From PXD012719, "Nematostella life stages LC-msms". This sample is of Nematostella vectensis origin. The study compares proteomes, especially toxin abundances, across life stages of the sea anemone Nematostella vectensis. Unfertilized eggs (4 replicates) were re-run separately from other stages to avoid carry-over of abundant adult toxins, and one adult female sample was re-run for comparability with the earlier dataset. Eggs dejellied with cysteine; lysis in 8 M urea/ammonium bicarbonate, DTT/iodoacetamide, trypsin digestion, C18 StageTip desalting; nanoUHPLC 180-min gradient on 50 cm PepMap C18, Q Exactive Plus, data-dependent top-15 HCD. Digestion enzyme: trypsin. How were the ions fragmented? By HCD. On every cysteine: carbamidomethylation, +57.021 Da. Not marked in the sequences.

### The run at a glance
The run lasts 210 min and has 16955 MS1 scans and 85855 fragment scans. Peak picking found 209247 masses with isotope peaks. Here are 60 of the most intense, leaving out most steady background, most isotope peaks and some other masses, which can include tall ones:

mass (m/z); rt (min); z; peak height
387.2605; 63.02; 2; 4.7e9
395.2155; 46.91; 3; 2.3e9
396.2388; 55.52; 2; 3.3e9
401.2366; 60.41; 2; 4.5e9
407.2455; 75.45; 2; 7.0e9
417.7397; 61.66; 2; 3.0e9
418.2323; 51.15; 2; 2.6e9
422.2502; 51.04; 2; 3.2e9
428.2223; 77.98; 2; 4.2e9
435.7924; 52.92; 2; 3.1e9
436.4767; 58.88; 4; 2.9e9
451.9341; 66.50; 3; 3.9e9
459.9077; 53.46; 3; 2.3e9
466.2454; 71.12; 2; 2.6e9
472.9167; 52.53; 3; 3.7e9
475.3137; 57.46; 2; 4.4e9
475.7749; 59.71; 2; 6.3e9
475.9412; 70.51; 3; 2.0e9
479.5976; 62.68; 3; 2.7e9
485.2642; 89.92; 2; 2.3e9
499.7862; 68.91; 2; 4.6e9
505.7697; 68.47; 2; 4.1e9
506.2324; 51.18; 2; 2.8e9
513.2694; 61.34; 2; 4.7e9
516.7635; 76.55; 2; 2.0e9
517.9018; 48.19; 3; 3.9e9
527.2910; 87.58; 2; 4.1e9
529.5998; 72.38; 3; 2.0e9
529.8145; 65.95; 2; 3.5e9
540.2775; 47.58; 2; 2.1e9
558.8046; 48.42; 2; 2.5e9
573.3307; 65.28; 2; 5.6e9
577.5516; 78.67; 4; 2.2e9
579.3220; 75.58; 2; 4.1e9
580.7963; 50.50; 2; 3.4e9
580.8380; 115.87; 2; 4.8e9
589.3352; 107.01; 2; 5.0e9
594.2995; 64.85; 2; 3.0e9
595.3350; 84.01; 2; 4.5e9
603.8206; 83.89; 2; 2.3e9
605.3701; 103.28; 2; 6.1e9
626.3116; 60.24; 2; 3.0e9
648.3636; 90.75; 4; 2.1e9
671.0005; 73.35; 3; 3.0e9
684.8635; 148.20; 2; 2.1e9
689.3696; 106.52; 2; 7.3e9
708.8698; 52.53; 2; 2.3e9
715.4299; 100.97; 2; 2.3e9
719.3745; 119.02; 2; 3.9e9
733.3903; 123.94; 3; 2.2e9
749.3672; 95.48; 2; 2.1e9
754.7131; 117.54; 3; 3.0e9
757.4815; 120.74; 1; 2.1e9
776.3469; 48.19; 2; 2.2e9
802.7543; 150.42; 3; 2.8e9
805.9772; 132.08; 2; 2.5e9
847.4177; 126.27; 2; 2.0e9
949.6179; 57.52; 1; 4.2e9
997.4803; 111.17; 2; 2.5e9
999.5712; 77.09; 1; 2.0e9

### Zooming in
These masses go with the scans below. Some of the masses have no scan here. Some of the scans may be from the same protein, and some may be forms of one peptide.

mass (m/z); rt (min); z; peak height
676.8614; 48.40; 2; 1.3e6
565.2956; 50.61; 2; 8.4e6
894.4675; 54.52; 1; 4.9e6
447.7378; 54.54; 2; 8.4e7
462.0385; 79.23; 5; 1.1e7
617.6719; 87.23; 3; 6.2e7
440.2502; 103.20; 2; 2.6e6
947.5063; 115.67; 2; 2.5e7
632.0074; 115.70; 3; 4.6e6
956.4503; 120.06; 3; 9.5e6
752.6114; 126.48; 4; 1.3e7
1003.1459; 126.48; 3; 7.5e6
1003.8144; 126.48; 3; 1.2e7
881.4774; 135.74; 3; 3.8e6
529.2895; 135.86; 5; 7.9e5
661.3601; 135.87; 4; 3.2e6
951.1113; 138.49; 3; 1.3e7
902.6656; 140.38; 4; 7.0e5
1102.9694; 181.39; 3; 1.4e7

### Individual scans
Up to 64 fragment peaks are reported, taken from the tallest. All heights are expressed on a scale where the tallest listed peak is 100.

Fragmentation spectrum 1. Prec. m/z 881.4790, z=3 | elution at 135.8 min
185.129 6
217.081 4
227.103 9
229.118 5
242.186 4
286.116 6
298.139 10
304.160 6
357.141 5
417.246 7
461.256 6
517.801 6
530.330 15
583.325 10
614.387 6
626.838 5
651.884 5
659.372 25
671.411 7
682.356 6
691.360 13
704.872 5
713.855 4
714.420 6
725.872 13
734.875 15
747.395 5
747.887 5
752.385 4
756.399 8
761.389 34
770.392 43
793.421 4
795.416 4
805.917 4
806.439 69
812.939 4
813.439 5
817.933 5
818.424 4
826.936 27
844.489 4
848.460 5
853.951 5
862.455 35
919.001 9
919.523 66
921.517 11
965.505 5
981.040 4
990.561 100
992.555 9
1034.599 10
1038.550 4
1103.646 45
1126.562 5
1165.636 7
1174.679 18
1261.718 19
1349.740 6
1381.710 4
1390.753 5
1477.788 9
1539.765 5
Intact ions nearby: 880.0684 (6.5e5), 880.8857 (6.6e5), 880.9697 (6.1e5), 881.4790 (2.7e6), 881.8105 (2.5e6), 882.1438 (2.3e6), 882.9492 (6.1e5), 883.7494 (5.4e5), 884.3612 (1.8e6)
Best candidate: KIGKHELDIMSESAIAIFEIIER
Probability: 0.99
From: PurE domain-containing protein (NEMVEDRAFT_v1g142804, A7T273)
Peaks accounted for:
185.129 6 internal AI
217.081 4 internal SE
227.103 9 unknown
229.118 5 internal LD
242.186 4 b2
286.116 6 unknown
298.139 10 unknown
304.160 6 y2
357.141 5 unknown
417.246 7 y3
461.256 6 b8(2+)
517.801 6 b9(2+)
530.330 15 y4
583.325 10 b10(2+)
614.387 6 unknown
626.838 5 b11(2+)
651.884 5 unknown
659.372 25 y5
671.411 7 unknown
682.356 6 b12-H2O(2+)
691.360 13 b12(2+)
704.872 5 unknown
713.855 4 unknown
714.420 6 unknown
725.872 13 b13-H2O(2+)
734.875 15 b13(2+)
747.395 5 unknown
747.887 5 unknown
752.385 4 unknown
756.399 8 unknown
761.389 34 b14-H2O(2+)
770.392 43 b14(2+)
793.421 4 unknown
795.416 4 unknown
805.917 4 unknown
806.439 69 y6
812.939 4 unknown
813.439 5 unknown
817.933 5 b15-H2O(2+)
818.424 4 b15-NH3(2+)
826.936 27 b15(2+)
844.489 4 unknown
848.460 5 unknown
853.951 5 unknown
862.455 35 b16(2+)
919.001 9 b17(2+)
919.523 66 y7
921.517 11 b8
965.505 5 unknown
981.040 4 unknown
990.561 100 y8
992.555 9 unknown
1034.599 10 b9
1038.550 4 unknown
1103.646 45 y9
1126.562 5 unknown
1165.636 7 b10
1174.679 18 y10
1261.718 19 y11
1349.740 6 unknown
1381.710 4 b12
1390.753 5 y12
1477.788 9 y13
1539.765 5 b14

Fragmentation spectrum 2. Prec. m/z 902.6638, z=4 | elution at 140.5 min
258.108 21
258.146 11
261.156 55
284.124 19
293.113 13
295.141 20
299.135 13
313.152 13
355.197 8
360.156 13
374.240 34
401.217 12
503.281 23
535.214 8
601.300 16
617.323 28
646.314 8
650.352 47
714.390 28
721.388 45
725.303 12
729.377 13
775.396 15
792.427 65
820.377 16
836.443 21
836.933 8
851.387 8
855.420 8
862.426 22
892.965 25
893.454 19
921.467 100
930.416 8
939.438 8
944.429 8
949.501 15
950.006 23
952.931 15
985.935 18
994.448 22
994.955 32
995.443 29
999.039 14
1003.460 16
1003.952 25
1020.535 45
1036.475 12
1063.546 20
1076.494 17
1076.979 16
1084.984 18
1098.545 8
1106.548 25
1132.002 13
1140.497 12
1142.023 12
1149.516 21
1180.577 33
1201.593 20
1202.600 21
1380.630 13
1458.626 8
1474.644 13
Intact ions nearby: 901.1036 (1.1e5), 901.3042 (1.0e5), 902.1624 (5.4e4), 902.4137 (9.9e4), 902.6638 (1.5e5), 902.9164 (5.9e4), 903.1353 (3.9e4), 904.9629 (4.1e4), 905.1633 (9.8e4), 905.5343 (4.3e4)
Best candidate: QEFFLKDDAQHDPFWTYEQCVEAAFEIGGK picked at isotope +2
Probability: 0.99
From: PurE domain-containing protein (NEMVEDRAFT_v1g142804, A7T273)
Peaks accounted for:
258.108 21 b2
258.146 11 unknown
261.156 55 y3
284.124 19 unknown
293.113 13 internal YE
295.141 20 unknown
299.135 13 unknown
313.152 13 unknown
355.197 8 unknown
360.156 13 internal DPF
374.240 34 y4
401.217 12 unknown
503.281 23 y5
535.214 8 b4-NH3
601.300 16 unknown
617.323 28 unknown
646.314 8 unknown
650.352 47 y6
714.390 28 unknown
721.388 45 y7
725.303 12 unknown
729.377 13 unknown
775.396 15 y8-NH3
792.427 65 y8
820.377 16 unknown
836.443 21 unknown
836.933 8 unknown
851.387 8 y15(2+)
855.420 8 unknown
862.426 22 unknown
892.965 25 unknown
893.454 19 unknown
921.467 100 y9
930.416 8 unknown
939.438 8 unknown
944.429 8 y16(2+)
949.501 15 unknown
950.006 23 unknown
952.931 15 b15(2+)
985.935 18 unknown
994.448 22 b16-H2O(2+)
994.955 32 b16-NH3(2+)
995.443 29 unknown
999.039 14 unknown
1003.460 16 b16(2+)
1003.952 25 unknown
1020.535 45 y10
1036.475 12 unknown
1063.546 20 unknown
1076.494 17 b9-H2O
1076.979 16 unknown
1084.984 18 b17(2+)
1098.545 8 unknown
1106.548 25 unknown
1132.002 13 unknown
1140.497 12 b18-H2O(2+)
1142.023 12 unknown
1149.516 21 b18(2+)
1180.577 33 y11
1201.593 20 unknown
1202.600 21 unknown
1380.630 13 unknown
1458.626 8 unknown
1474.644 13 b12

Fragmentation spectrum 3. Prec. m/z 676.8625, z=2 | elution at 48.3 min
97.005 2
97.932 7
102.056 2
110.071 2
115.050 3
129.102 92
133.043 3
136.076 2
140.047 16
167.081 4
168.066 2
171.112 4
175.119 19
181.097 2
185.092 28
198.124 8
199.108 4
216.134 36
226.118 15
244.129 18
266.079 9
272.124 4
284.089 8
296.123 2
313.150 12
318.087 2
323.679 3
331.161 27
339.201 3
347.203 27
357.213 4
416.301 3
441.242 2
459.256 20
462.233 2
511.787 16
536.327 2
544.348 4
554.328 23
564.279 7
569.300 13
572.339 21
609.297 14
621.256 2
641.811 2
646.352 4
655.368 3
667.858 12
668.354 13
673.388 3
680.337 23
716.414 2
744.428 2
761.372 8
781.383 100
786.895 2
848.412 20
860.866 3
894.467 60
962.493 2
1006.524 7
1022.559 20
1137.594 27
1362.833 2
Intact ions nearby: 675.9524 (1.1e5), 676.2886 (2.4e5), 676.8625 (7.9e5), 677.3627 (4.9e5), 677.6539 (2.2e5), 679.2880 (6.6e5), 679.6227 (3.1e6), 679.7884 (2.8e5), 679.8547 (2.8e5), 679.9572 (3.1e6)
Best candidate: SKDKITAFDATR
Probability: 0.99
From: PurE domain-containing protein (NEMVEDRAFT_v1g142804, A7T273)
Peaks accounted for:
97.005 2 unknown
97.932 7 unknown
102.056 2 unknown
110.071 2 unknown
115.050 3 unknown
129.102 92 unknown
133.043 3 unknown
136.076 2 unknown
140.047 16 unknown
167.081 4 unknown
168.066 2 unknown
171.112 4 unknown
175.119 19 y1
181.097 2 unknown
185.092 28 unknown
198.124 8 b2-H2O
199.108 4 b2-NH3
216.134 36 b2
226.118 15 unknown
244.129 18 internal KD
266.079 9 unknown
272.124 4 unknown
284.089 8 unknown
296.123 2 unknown
313.150 12 b3-H2O
318.087 2 unknown
323.679 3 unknown
331.161 27 b3
339.201 3 unknown
347.203 27 y3
357.213 4 internal DKI
416.301 3 unknown
441.242 2 b4-H2O
459.256 20 b4
462.233 2 y4
511.787 16 y9(2+)
536.327 2 unknown
544.348 4 a5
554.328 23 b5-H2O
564.279 7 unknown
569.300 13 y10(2+)
572.339 21 b5
609.297 14 y5
621.256 2 unknown
641.811 2 unknown
646.352 4 unknown
655.368 3 b6-H2O
667.858 12 precursor-H2O(2+)
668.354 13 precursor-NH3(2+)
673.388 3 b6
680.337 23 y6
716.414 2 unknown
744.428 2 b7
761.372 8 unknown
781.383 100 y7
786.895 2 unknown
848.412 20 unknown
860.866 3 unknown
894.467 60 y8
962.493 2 unknown
1006.524 7 b9
1022.559 20 y9
1137.594 27 y10
1362.833 2 unknown

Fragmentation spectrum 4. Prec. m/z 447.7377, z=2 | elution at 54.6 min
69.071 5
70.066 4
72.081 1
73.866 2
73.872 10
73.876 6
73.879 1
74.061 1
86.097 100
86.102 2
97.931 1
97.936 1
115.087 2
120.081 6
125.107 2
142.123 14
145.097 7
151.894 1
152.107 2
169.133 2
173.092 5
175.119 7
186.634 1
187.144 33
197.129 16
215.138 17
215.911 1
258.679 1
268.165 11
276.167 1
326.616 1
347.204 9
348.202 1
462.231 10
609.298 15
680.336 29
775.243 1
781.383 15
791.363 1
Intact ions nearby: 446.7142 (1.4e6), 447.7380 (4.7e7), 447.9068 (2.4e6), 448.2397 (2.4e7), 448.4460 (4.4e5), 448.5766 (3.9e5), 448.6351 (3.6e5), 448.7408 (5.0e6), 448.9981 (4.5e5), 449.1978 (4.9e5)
Against scan 3, the neutral mass is about 458.25 Da lighter. The peaks in common include that scan's y1, y3, y4, y5, y6 and y7. Moved by the same mass: that scan's b6 to 215.14 (b2 here).
Best candidate: ITAFDATR
Probability: 0.99
From: PurE domain-containing protein (NEMVEDRAFT_v1g142804, A7T273)
Peaks accounted for:
69.071 5 unknown
70.066 4 unknown
72.081 1 unknown
73.866 2 unknown
73.872 10 unknown
73.876 6 unknown
73.879 1 unknown
74.061 1 immonium T
86.097 100 immonium L/I
86.102 2 unknown
97.931 1 unknown
97.936 1 unknown
115.087 2 unknown
120.081 6 immonium F
125.107 2 unknown
142.123 14 unknown
145.097 7 internal TA-CO
151.894 1 unknown
152.107 2 unknown
169.133 2 unknown
173.092 5 internal TA
175.119 7 y1
186.634 1 unknown
187.144 33 a2
197.129 16 b2-H2O
215.138 17 b2
215.911 1 unknown
258.679 1 unknown
268.165 11 b3-H2O
276.167 1 y2
326.616 1 unknown
347.204 9 y3
348.202 1 unknown
462.231 10 y4
609.298 15 y5
680.336 29 y6
775.243 1 unknown
781.383 15 y7
791.363 1 unknown

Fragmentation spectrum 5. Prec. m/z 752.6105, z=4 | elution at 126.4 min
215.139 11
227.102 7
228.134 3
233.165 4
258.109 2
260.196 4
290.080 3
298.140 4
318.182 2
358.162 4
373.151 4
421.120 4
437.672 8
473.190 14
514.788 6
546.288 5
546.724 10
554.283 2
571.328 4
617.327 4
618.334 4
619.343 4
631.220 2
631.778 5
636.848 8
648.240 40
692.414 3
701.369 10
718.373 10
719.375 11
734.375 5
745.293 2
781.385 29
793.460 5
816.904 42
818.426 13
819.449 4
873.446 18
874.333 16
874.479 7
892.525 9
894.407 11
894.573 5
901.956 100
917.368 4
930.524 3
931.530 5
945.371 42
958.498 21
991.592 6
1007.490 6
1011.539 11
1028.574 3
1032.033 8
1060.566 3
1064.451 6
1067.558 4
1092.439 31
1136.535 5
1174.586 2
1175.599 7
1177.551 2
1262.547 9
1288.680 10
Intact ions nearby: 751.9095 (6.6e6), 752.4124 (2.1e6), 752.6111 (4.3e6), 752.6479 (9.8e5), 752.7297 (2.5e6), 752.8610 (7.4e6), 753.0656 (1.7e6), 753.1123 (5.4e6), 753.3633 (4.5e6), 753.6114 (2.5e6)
Best candidate: RCESDPEAFIGIACEMIPLEVVCRR
Probability: 0.99
From: PurE domain-containing protein (NEMVEDRAFT_v1g142804, A7T273)
Peaks accounted for:
215.139 11 unknown
227.102 7 internal PE
228.134 3 unknown
233.165 4 unknown
258.109 2 unknown
260.196 4 unknown
290.080 3 internal CE
298.140 4 internal PEA
318.182 2 internal FIG
358.162 4 unknown
373.151 4 b6(2+)
421.120 4 internal CEM
437.672 8 b7(2+)
473.190 14 b8(2+)
514.788 6 y8(2+)
546.288 5 unknown
546.724 10 b9(2+)
554.283 2 unknown
571.328 4 y9(2+)
617.327 4 unknown
618.334 4 unknown
619.343 4 unknown
631.220 2 b5-NH3
631.778 5 b11(2+)
636.848 8 y10(2+)
648.240 40 b5
692.414 3 unknown
701.369 10 y11(2+)
718.373 10 unknown
719.375 11 unknown
734.375 5 unknown
745.293 2 b6
781.385 29 y12(2+)
793.460 5 unknown
816.904 42 y13(2+)
818.426 13 y6
819.449 4 unknown
873.446 18 y14(2+)
874.333 16 b7
874.479 7 unknown
892.525 9 unknown
894.407 11 unknown
894.573 5 unknown
901.956 100 y15(2+)
917.368 4 unknown
930.524 3 unknown
931.530 5 unknown
945.371 42 b8
958.498 21 y16(2+)
991.592 6 unknown
1007.490 6 unknown
1011.539 11 y8-NH3
1028.574 3 y8
1032.033 8 y17(2+)
1060.566 3 unknown
1064.451 6 a9
1067.558 4 y18(2+)
1092.439 31 b9
1136.535 5 unknown
1174.586 2 unknown
1175.599 7 unknown
1177.551 2 unknown
1262.547 9 b11
1288.680 10 unknown

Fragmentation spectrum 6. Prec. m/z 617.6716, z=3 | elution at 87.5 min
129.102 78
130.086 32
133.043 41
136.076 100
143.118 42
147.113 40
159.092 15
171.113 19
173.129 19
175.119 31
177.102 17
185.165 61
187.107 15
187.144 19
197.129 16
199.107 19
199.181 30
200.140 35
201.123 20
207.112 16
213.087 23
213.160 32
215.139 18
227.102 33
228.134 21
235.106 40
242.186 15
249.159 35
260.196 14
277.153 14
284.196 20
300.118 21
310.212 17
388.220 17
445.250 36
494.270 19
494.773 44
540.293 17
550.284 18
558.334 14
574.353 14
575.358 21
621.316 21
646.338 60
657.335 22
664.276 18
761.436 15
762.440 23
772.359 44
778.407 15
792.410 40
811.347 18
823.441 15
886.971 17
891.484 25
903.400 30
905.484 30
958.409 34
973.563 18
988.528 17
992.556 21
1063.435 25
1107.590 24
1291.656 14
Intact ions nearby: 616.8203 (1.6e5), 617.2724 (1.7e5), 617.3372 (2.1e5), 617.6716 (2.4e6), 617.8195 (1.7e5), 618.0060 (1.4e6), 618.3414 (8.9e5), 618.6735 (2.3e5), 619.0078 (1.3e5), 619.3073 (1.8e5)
Best candidate: IVYALPDSPDGNHVLLK
Probability: 0.90
From: PurE domain-containing protein (NEMVEDRAFT_v1g142804, A7T273)
Peaks accounted for:
129.102 78 y1-H2O
130.086 32 y1-NH3
133.043 41 unknown
136.076 100 immonium Y
143.118 42 unknown
147.113 40 y1
159.092 15 unknown
171.113 19 unknown
173.129 19 unknown
175.119 31 unknown
177.102 17 unknown
185.165 61 a2
187.107 15 unknown
187.144 19 y3(2+)
197.129 16 unknown
199.107 19 unknown
199.181 30 unknown
200.140 35 unknown
201.123 20 unknown
207.112 16 unknown
213.087 23 unknown
213.160 32 b2
215.139 18 unknown
227.102 33 unknown
228.134 21 unknown
235.106 40 unknown
242.186 15 y2-H2O
249.159 35 unknown
260.196 14 y2
277.153 14 unknown
284.196 20 unknown
300.118 21 internal PDS
310.212 17 unknown
388.220 17 unknown
445.250 36 unknown
494.270 19 unknown
494.773 44 unknown
540.293 17 y10(2+)
550.284 18 unknown
558.334 14 unknown
574.353 14 unknown
575.358 21 unknown
621.316 21 unknown
646.338 60 y12(2+)
657.335 22 unknown
664.276 18 unknown
761.436 15 unknown
762.440 23 unknown
772.359 44 unknown
778.407 15 unknown
792.410 40 unknown
811.347 18 unknown
823.441 15 unknown
886.971 17 unknown
891.484 25 unknown
903.400 30 unknown
905.484 30 unknown
958.409 34 unknown
973.563 18 unknown
988.528 17 unknown
992.556 21 y9
1063.435 25 unknown
1107.590 24 unknown
1291.656 14 y12

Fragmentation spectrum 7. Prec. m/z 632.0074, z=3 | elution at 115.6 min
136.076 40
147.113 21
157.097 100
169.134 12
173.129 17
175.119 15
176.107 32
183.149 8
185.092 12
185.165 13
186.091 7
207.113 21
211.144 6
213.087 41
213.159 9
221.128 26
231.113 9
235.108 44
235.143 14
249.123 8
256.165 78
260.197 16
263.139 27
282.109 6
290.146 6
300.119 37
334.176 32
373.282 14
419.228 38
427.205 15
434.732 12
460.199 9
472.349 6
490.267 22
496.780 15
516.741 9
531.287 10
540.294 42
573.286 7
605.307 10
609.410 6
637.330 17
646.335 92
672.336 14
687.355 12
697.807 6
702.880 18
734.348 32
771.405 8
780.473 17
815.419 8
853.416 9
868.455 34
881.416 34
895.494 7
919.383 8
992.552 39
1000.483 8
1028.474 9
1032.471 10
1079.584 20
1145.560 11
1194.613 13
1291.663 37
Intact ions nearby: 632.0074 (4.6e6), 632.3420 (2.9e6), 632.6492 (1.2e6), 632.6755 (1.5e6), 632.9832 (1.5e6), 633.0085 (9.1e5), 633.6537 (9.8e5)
Against scan 6, the neutral mass is about 43.01 Da heavier. Recurring here: scan 6's y1, y2, y9, y10(2+), y12 and y12(2+). Moved by the same mass: scan 6's b2 to 256.17.
Best candidate: (carb)-IVYALPDSPDGNHVLLK
Probability: 0.90
From: PurE domain-containing protein (NEMVEDRAFT_v1g142804, A7T273)
Peaks accounted for:
136.076 40 immonium Y
147.113 21 y1
157.097 100 b1
169.134 12 unknown
173.129 17 unknown
175.119 15 unknown
176.107 32 unknown
183.149 8 internal LP-CO
185.092 12 internal SP
185.165 13 internal VL-CO
186.091 7 unknown
207.113 21 internal YA-CO
211.144 6 internal LP
213.087 41 internal PD
213.159 9 internal VL
221.128 26 unknown
231.113 9 unknown
235.108 44 internal YA
235.143 14 internal VY-CO
249.123 8 unknown
256.165 78 b2
260.197 16 y2
263.139 27 internal VY
282.109 6 internal PDS-H2O
290.146 6 unknown
300.119 37 internal PDS
334.176 32 internal VYA
373.282 14 y3
419.228 38 b3
427.205 15 unknown
434.732 12 unknown
460.199 9 unknown
472.349 6 y4
490.267 22 b4
496.780 15 y9(2+)
516.741 9 unknown
531.287 10 y10-H2O(2+)
540.294 42 y10(2+)
573.286 7 unknown
605.307 10 unknown
609.410 6 y5
637.330 17 y12-H2O(2+)
646.335 92 y12(2+)
672.336 14 unknown
687.355 12 unknown
697.807 6 unknown
702.880 18 y13(2+)
734.348 32 unknown
771.405 8 unknown
780.473 17 y7
815.419 8 unknown
853.416 9 unknown
868.455 34 unknown
881.416 34 unknown
895.494 7 y8
919.383 8 unknown
992.552 39 y9
1000.483 8 unknown
1028.474 9 unknown
1032.471 10 unknown
1079.584 20 y10
1145.560 11 unknown
1194.613 13 y11
1291.663 37 y12

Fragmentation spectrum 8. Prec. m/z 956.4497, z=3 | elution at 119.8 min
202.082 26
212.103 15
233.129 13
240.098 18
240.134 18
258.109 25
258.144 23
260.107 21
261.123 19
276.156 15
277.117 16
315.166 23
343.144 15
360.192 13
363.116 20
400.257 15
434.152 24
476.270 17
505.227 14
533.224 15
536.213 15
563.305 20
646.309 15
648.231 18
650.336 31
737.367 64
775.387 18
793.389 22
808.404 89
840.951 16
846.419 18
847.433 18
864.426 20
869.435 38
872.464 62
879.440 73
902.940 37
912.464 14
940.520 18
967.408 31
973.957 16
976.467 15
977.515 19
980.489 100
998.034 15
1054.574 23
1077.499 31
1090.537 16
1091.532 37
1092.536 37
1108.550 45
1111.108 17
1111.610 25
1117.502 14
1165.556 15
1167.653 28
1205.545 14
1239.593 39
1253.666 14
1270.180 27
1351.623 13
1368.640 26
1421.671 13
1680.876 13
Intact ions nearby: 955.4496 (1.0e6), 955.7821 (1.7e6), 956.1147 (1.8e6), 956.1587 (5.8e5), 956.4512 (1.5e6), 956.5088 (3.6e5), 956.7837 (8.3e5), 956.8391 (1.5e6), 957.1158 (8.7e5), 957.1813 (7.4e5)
Best candidate: RCESDPEAFIGIACEM(ox)IPLEVVCR
Probability: 0.60
Other candidates: other - 0.40
From: PurE domain-containing protein (NEMVEDRAFT_v1g142804, A7T273), if the peptide is right
Peaks accounted for:
202.082 26 unknown
212.103 15 unknown
233.129 13 unknown
240.098 18 unknown
240.134 18 unknown
258.109 25 b4-H2O(2+)
258.144 23 unknown
260.107 21 unknown
261.123 19 unknown
276.156 15 unknown
277.117 16 unknown
315.166 23 unknown
343.144 15 unknown
360.192 13 unknown
363.116 20 unknown
400.257 15 unknown
434.152 24 unknown
476.270 17 unknown
505.227 14 a4
533.224 15 b4
536.213 15 unknown
563.305 20 unknown
646.309 15 unknown
648.231 18 b5
650.336 31 unknown
737.367 64 unknown
775.387 18 unknown
793.389 22 unknown
808.404 89 unknown
840.951 16 unknown
846.419 18 unknown
847.433 18 unknown
864.426 20 unknown
869.435 38 unknown
872.464 62 y7
879.440 73 y15-H2O(2+)
902.940 37 unknown
912.464 14 unknown
940.520 18 unknown
967.408 31 unknown
973.957 16 unknown
976.467 15 unknown
977.515 19 unknown
980.489 100 unknown
998.034 15 unknown
1054.574 23 unknown
1077.499 31 unknown
1090.537 16 unknown
1091.532 37 unknown
1092.536 37 unknown
1108.550 45 unknown
1111.108 17 unknown
1111.610 25 unknown
1117.502 14 unknown
1165.556 15 unknown
1167.653 28 unknown
1205.545 14 b10
1239.593 39 unknown
1253.666 14 unknown
1270.180 27 unknown
1351.623 13 unknown
1368.640 26 unknown
1421.671 13 y11
1680.876 13 unknown

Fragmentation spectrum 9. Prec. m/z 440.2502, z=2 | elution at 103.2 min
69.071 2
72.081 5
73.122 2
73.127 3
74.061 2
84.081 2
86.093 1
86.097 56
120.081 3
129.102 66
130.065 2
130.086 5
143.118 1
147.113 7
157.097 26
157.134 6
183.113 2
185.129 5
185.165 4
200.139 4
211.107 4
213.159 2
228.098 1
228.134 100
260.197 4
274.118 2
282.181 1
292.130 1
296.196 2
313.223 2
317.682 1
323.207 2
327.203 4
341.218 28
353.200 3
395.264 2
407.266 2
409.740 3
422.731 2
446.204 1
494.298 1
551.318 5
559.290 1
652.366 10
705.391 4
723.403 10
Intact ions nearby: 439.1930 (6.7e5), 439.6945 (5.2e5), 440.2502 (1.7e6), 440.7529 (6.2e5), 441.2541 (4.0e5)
Best candidate: (carb)-IATGSFLK
Probability: 0.85
Other candidates: other - 0.15
From: PurE domain-containing protein (NEMVEDRAFT_v1g142804, A7T273)
Peaks accounted for:
69.071 2 unknown
72.081 5 unknown
73.122 2 unknown
73.127 3 unknown
74.061 2 immonium T
84.081 2 immonium K-NH3
86.093 1 unknown
86.097 56 immonium L/I
120.081 3 immonium F
129.102 66 a1
130.065 2 unknown
130.086 5 y1-NH3
143.118 1 unknown
147.113 7 y1
157.097 26 b1
157.134 6 unknown
183.113 2 unknown
185.129 5 unknown
185.165 4 unknown
200.139 4 a2
211.107 4 unknown
213.159 2 unknown
228.098 1 unknown
228.134 100 b2
260.197 4 y2
274.118 2 internal GSF-H2O
282.181 1 unknown
292.130 1 internal GSF
296.196 2 unknown
313.223 2 unknown
317.682 1 y6-H2O(2+)
323.207 2 unknown
327.203 4 unknown
341.218 28 unknown
353.200 3 y7-H2O(2+)
395.264 2 unknown
407.266 2 y3
409.740 3 unknown
422.731 2 unknown
446.204 1 unknown
494.298 1 y4
551.318 5 y5
559.290 1 unknown
652.366 10 y6
705.391 4 y7-H2O
723.403 10 y7

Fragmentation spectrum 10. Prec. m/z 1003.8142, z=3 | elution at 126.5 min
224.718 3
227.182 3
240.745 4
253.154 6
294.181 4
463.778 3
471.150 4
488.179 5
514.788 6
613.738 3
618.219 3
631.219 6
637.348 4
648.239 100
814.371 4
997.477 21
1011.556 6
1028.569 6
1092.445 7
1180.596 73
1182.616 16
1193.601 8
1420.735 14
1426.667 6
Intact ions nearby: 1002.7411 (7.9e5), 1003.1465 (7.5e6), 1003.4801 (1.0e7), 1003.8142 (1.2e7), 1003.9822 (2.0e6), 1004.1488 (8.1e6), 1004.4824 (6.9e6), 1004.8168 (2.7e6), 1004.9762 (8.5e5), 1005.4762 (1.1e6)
Best candidate: RCESDPEAFIGIACEMIPLEVVCRR picked at isotope +2
Probability: 0.60
Other candidates: other - 0.40
From: PurE domain-containing protein (NEMVEDRAFT_v1g142804, A7T273), if the peptide is right
Peaks accounted for:
224.718 3 unknown
227.182 3 unknown
240.745 4 unknown
253.154 6 unknown
294.181 4 unknown
463.778 3 unknown
471.150 4 unknown
488.179 5 unknown
514.788 6 y8(2+)
613.738 3 unknown
618.219 3 unknown
631.219 6 b5-NH3
637.348 4 unknown
648.239 100 b5
814.371 4 unknown
997.477 21 precursor-NH3(3+)
1011.556 6 unknown
1028.569 6 y8
1092.445 7 b9
1180.596 73 y20(2+)
1182.616 16 unknown
1193.601 8 unknown
1420.735 14 unknown
1426.667 6 unknown

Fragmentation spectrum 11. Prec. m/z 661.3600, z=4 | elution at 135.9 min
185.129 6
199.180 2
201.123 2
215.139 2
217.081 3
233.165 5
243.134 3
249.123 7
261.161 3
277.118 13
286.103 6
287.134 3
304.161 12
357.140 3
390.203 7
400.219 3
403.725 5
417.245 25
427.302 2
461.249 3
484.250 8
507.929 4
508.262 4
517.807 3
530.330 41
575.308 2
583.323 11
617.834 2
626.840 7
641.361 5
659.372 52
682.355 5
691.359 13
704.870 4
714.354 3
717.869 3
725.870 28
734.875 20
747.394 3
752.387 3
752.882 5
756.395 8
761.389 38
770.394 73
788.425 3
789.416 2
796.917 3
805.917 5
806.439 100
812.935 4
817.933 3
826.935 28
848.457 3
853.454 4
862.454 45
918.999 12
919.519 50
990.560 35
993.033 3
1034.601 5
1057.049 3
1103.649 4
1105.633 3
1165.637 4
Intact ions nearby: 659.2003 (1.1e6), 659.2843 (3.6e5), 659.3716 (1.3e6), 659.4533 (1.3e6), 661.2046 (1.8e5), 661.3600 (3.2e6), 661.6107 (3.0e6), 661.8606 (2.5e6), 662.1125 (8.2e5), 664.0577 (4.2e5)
Same neutral mass as scan 1, in a different charge state and at about the same time. The peaks in common include that scan's y2, y3, y4, y5, y6, y7, y8 and y9.
Best candidate: KIGKHELDIMSESAIAIFEIIER
Probability: 0.99
From: PurE domain-containing protein (NEMVEDRAFT_v1g142804, A7T273)
Peaks accounted for:
185.129 6 internal AI
199.180 2 unknown
201.123 2 unknown
215.139 2 internal EL-CO
217.081 3 internal SE
233.165 5 internal IF-CO
243.134 3 internal EL
249.123 7 internal FE-CO
261.161 3 internal IF
277.118 13 internal FE
286.103 6 unknown
287.134 3 y2-NH3
304.161 12 y2
357.140 3 unknown
390.203 7 internal IFE
400.219 3 y3-NH3
403.725 5 y6(2+)
417.245 25 y3
427.302 2 b4
461.249 3 b12(3+)
484.250 8 unknown
507.929 4 unknown
508.262 4 unknown
517.807 3 b9(2+)
530.330 41 y4
575.308 2 b16(3+)
583.323 11 b10(2+)
617.834 2 b11-H2O(2+)
626.840 7 b11(2+)
641.361 5 y5-H2O
659.372 52 y5
682.355 5 b12-H2O(2+)
691.359 13 b12(2+)
704.870 4 unknown
714.354 3 unknown
717.869 3 unknown
725.870 28 b13-H2O(2+)
734.875 20 b13(2+)
747.394 3 unknown
752.387 3 unknown
752.882 5 unknown
756.395 8 unknown
761.389 38 b14-H2O(2+)
770.394 73 b14(2+)
788.425 3 y6-H2O
789.416 2 y6-NH3
796.917 3 unknown
805.917 5 unknown
806.439 100 y6
812.935 4 unknown
817.933 3 b15-H2O(2+)
826.935 28 b15(2+)
848.457 3 unknown
853.454 4 b16-H2O(2+)
862.454 45 b16(2+)
918.999 12 b17(2+)
919.519 50 y7
990.560 35 y8
993.033 3 unknown
1034.601 5 b9
1057.049 3 b19(2+)
1103.649 4 y9
1105.633 3 unknown
1165.637 4 b10

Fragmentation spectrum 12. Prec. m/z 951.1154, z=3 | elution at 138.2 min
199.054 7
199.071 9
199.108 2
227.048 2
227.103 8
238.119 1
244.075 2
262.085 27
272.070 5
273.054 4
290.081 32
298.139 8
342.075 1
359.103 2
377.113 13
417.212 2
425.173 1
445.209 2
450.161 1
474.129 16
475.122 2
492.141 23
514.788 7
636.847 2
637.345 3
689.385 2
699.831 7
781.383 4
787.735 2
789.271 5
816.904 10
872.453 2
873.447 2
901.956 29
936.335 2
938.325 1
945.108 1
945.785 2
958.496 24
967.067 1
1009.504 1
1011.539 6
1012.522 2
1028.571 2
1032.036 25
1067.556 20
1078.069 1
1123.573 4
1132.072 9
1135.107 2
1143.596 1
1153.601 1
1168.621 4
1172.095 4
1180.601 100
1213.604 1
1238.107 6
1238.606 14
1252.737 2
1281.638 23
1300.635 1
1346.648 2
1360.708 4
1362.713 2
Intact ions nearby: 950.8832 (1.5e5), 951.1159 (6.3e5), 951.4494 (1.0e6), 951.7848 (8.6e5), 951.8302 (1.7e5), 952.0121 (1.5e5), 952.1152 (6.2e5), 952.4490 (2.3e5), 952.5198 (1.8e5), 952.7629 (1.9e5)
Relative to scan 5, this peptide measures about 156.09 Da lighter. The peaks in common include that scan's y10(2+), y12(2+), y13(2+), y14(2+), y15(2+), y16(2+), y17(2+) and y18(2+). Shifted by that mass: scan 5's b5 to 492.14 (b4 here), b8 to 789.27 (b7 here), b9 to 936.34 (b8 here).
Best candidate: CESDPEAFIGIACEMIPLEVVCRR
Probability: 0.99
From: PurE domain-containing protein (NEMVEDRAFT_v1g142804, A7T273)
Peaks accounted for:
199.054 7 unknown
199.071 9 unknown
199.108 2 internal PE-CO
227.048 2 unknown
227.103 8 internal PE
238.119 1 unknown
244.075 2 unknown
262.085 27 a2
272.070 5 b2-H2O
273.054 4 unknown
290.081 32 b2
298.139 8 internal PEA
342.075 1 unknown
359.103 2 b3-H2O
377.113 13 b3
417.212 2 unknown
425.173 1 unknown
445.209 2 internal PEAF
450.161 1 unknown
474.129 16 b4-H2O
475.122 2 unknown
492.141 23 b4
514.788 7 y8(2+)
636.847 2 y10(2+)
637.345 3 unknown
689.385 2 y5
699.831 7 unknown
781.383 4 y12(2+)
787.735 2 unknown
789.271 5 b7
816.904 10 y13(2+)
872.453 2 unknown
873.447 2 y14(2+)
901.956 29 y15(2+)
936.335 2 b8
938.325 1 unknown
945.108 1 precursor-H2O(3+)
945.785 2 unknown
958.496 24 y16(2+)
967.067 1 unknown
1009.504 1 unknown
1011.539 6 y8-NH3
1012.522 2 unknown
1028.571 2 y8
1032.036 25 y17(2+)
1067.556 20 y18(2+)
1078.069 1 unknown
1123.573 4 y19-NH3(2+)
1132.072 9 y19(2+)
1135.107 2 unknown
1143.596 1 unknown
1153.601 1 unknown
1168.621 4 unknown
1172.095 4 y20-NH3(2+)
1180.601 100 y20(2+)
1213.604 1 unknown
1238.107 6 y21(2+)
1238.606 14 y21(2+) 13C
1252.737 2 unknown
1281.638 23 y22(2+)
1300.635 1 unknown
1346.648 2 unknown
1360.708 4 unknown
1362.713 2 unknown

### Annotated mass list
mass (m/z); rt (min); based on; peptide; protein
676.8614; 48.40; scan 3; SKDKITAFDATR; PurE domain-containing protein (A7T273)
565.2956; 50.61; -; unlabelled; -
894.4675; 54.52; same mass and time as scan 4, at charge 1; ITAFDATR; PurE domain-containing protein (A7T273)
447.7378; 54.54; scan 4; ITAFDATR; PurE domain-containing protein (A7T273)
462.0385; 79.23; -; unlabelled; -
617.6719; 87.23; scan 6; IVYALPDSPDGNHVLLK; PurE domain-containing protein (A7T273)
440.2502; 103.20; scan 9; (carb)-IATGSFLK; PurE domain-containing protein (A7T273)
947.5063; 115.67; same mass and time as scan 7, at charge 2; (carb)-IVYALPDSPDGNHVLLK; PurE domain-containing protein (A7T273)
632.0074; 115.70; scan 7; (carb)-IVYALPDSPDGNHVLLK; PurE domain-containing protein (A7T273)
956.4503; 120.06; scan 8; RCESDPEAFIGIACEM(ox)IPLEVVCR (uncertain); PurE domain-containing protein (A7T273), if the peptide is right
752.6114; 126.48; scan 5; RCESDPEAFIGIACEMIPLEVVCRR; PurE domain-containing protein (A7T273)
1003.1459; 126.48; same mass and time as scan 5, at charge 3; RCESDPEAFIGIACEMIPLEVVCRR; PurE domain-containing protein (A7T273)
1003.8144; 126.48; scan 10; RCESDPEAFIGIACEMIPLEVVCRR picked at isotope +2 (uncertain); PurE domain-containing protein (A7T273), if the peptide is right
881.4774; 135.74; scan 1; KIGKHELDIMSESAIAIFEIIER; PurE domain-containing protein (A7T273)
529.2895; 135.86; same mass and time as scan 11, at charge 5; KIGKHELDIMSESAIAIFEIIER; PurE domain-containing protein (A7T273)
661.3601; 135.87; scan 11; KIGKHELDIMSESAIAIFEIIER; PurE domain-containing protein (A7T273)
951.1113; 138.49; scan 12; CESDPEAFIGIACEMIPLEVVCRR; PurE domain-containing protein (A7T273)
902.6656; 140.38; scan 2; QEFFLKDDAQHDPFWTYEQCVEAAFEIGGK picked at isotope +2; PurE domain-containing protein (A7T273)
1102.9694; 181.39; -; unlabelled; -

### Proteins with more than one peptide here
- Scans 1, 2, 3, 4, 5, 6, 7, 9, 11 and 12: 8 peptides of PurE domain-containing protein (NEMVEDRAFT_v1g142804, A7T273). These scans cover residues 14-42, 76-108 and 124-176 of its 421 residues. Scans 8 and 10 may belong here too.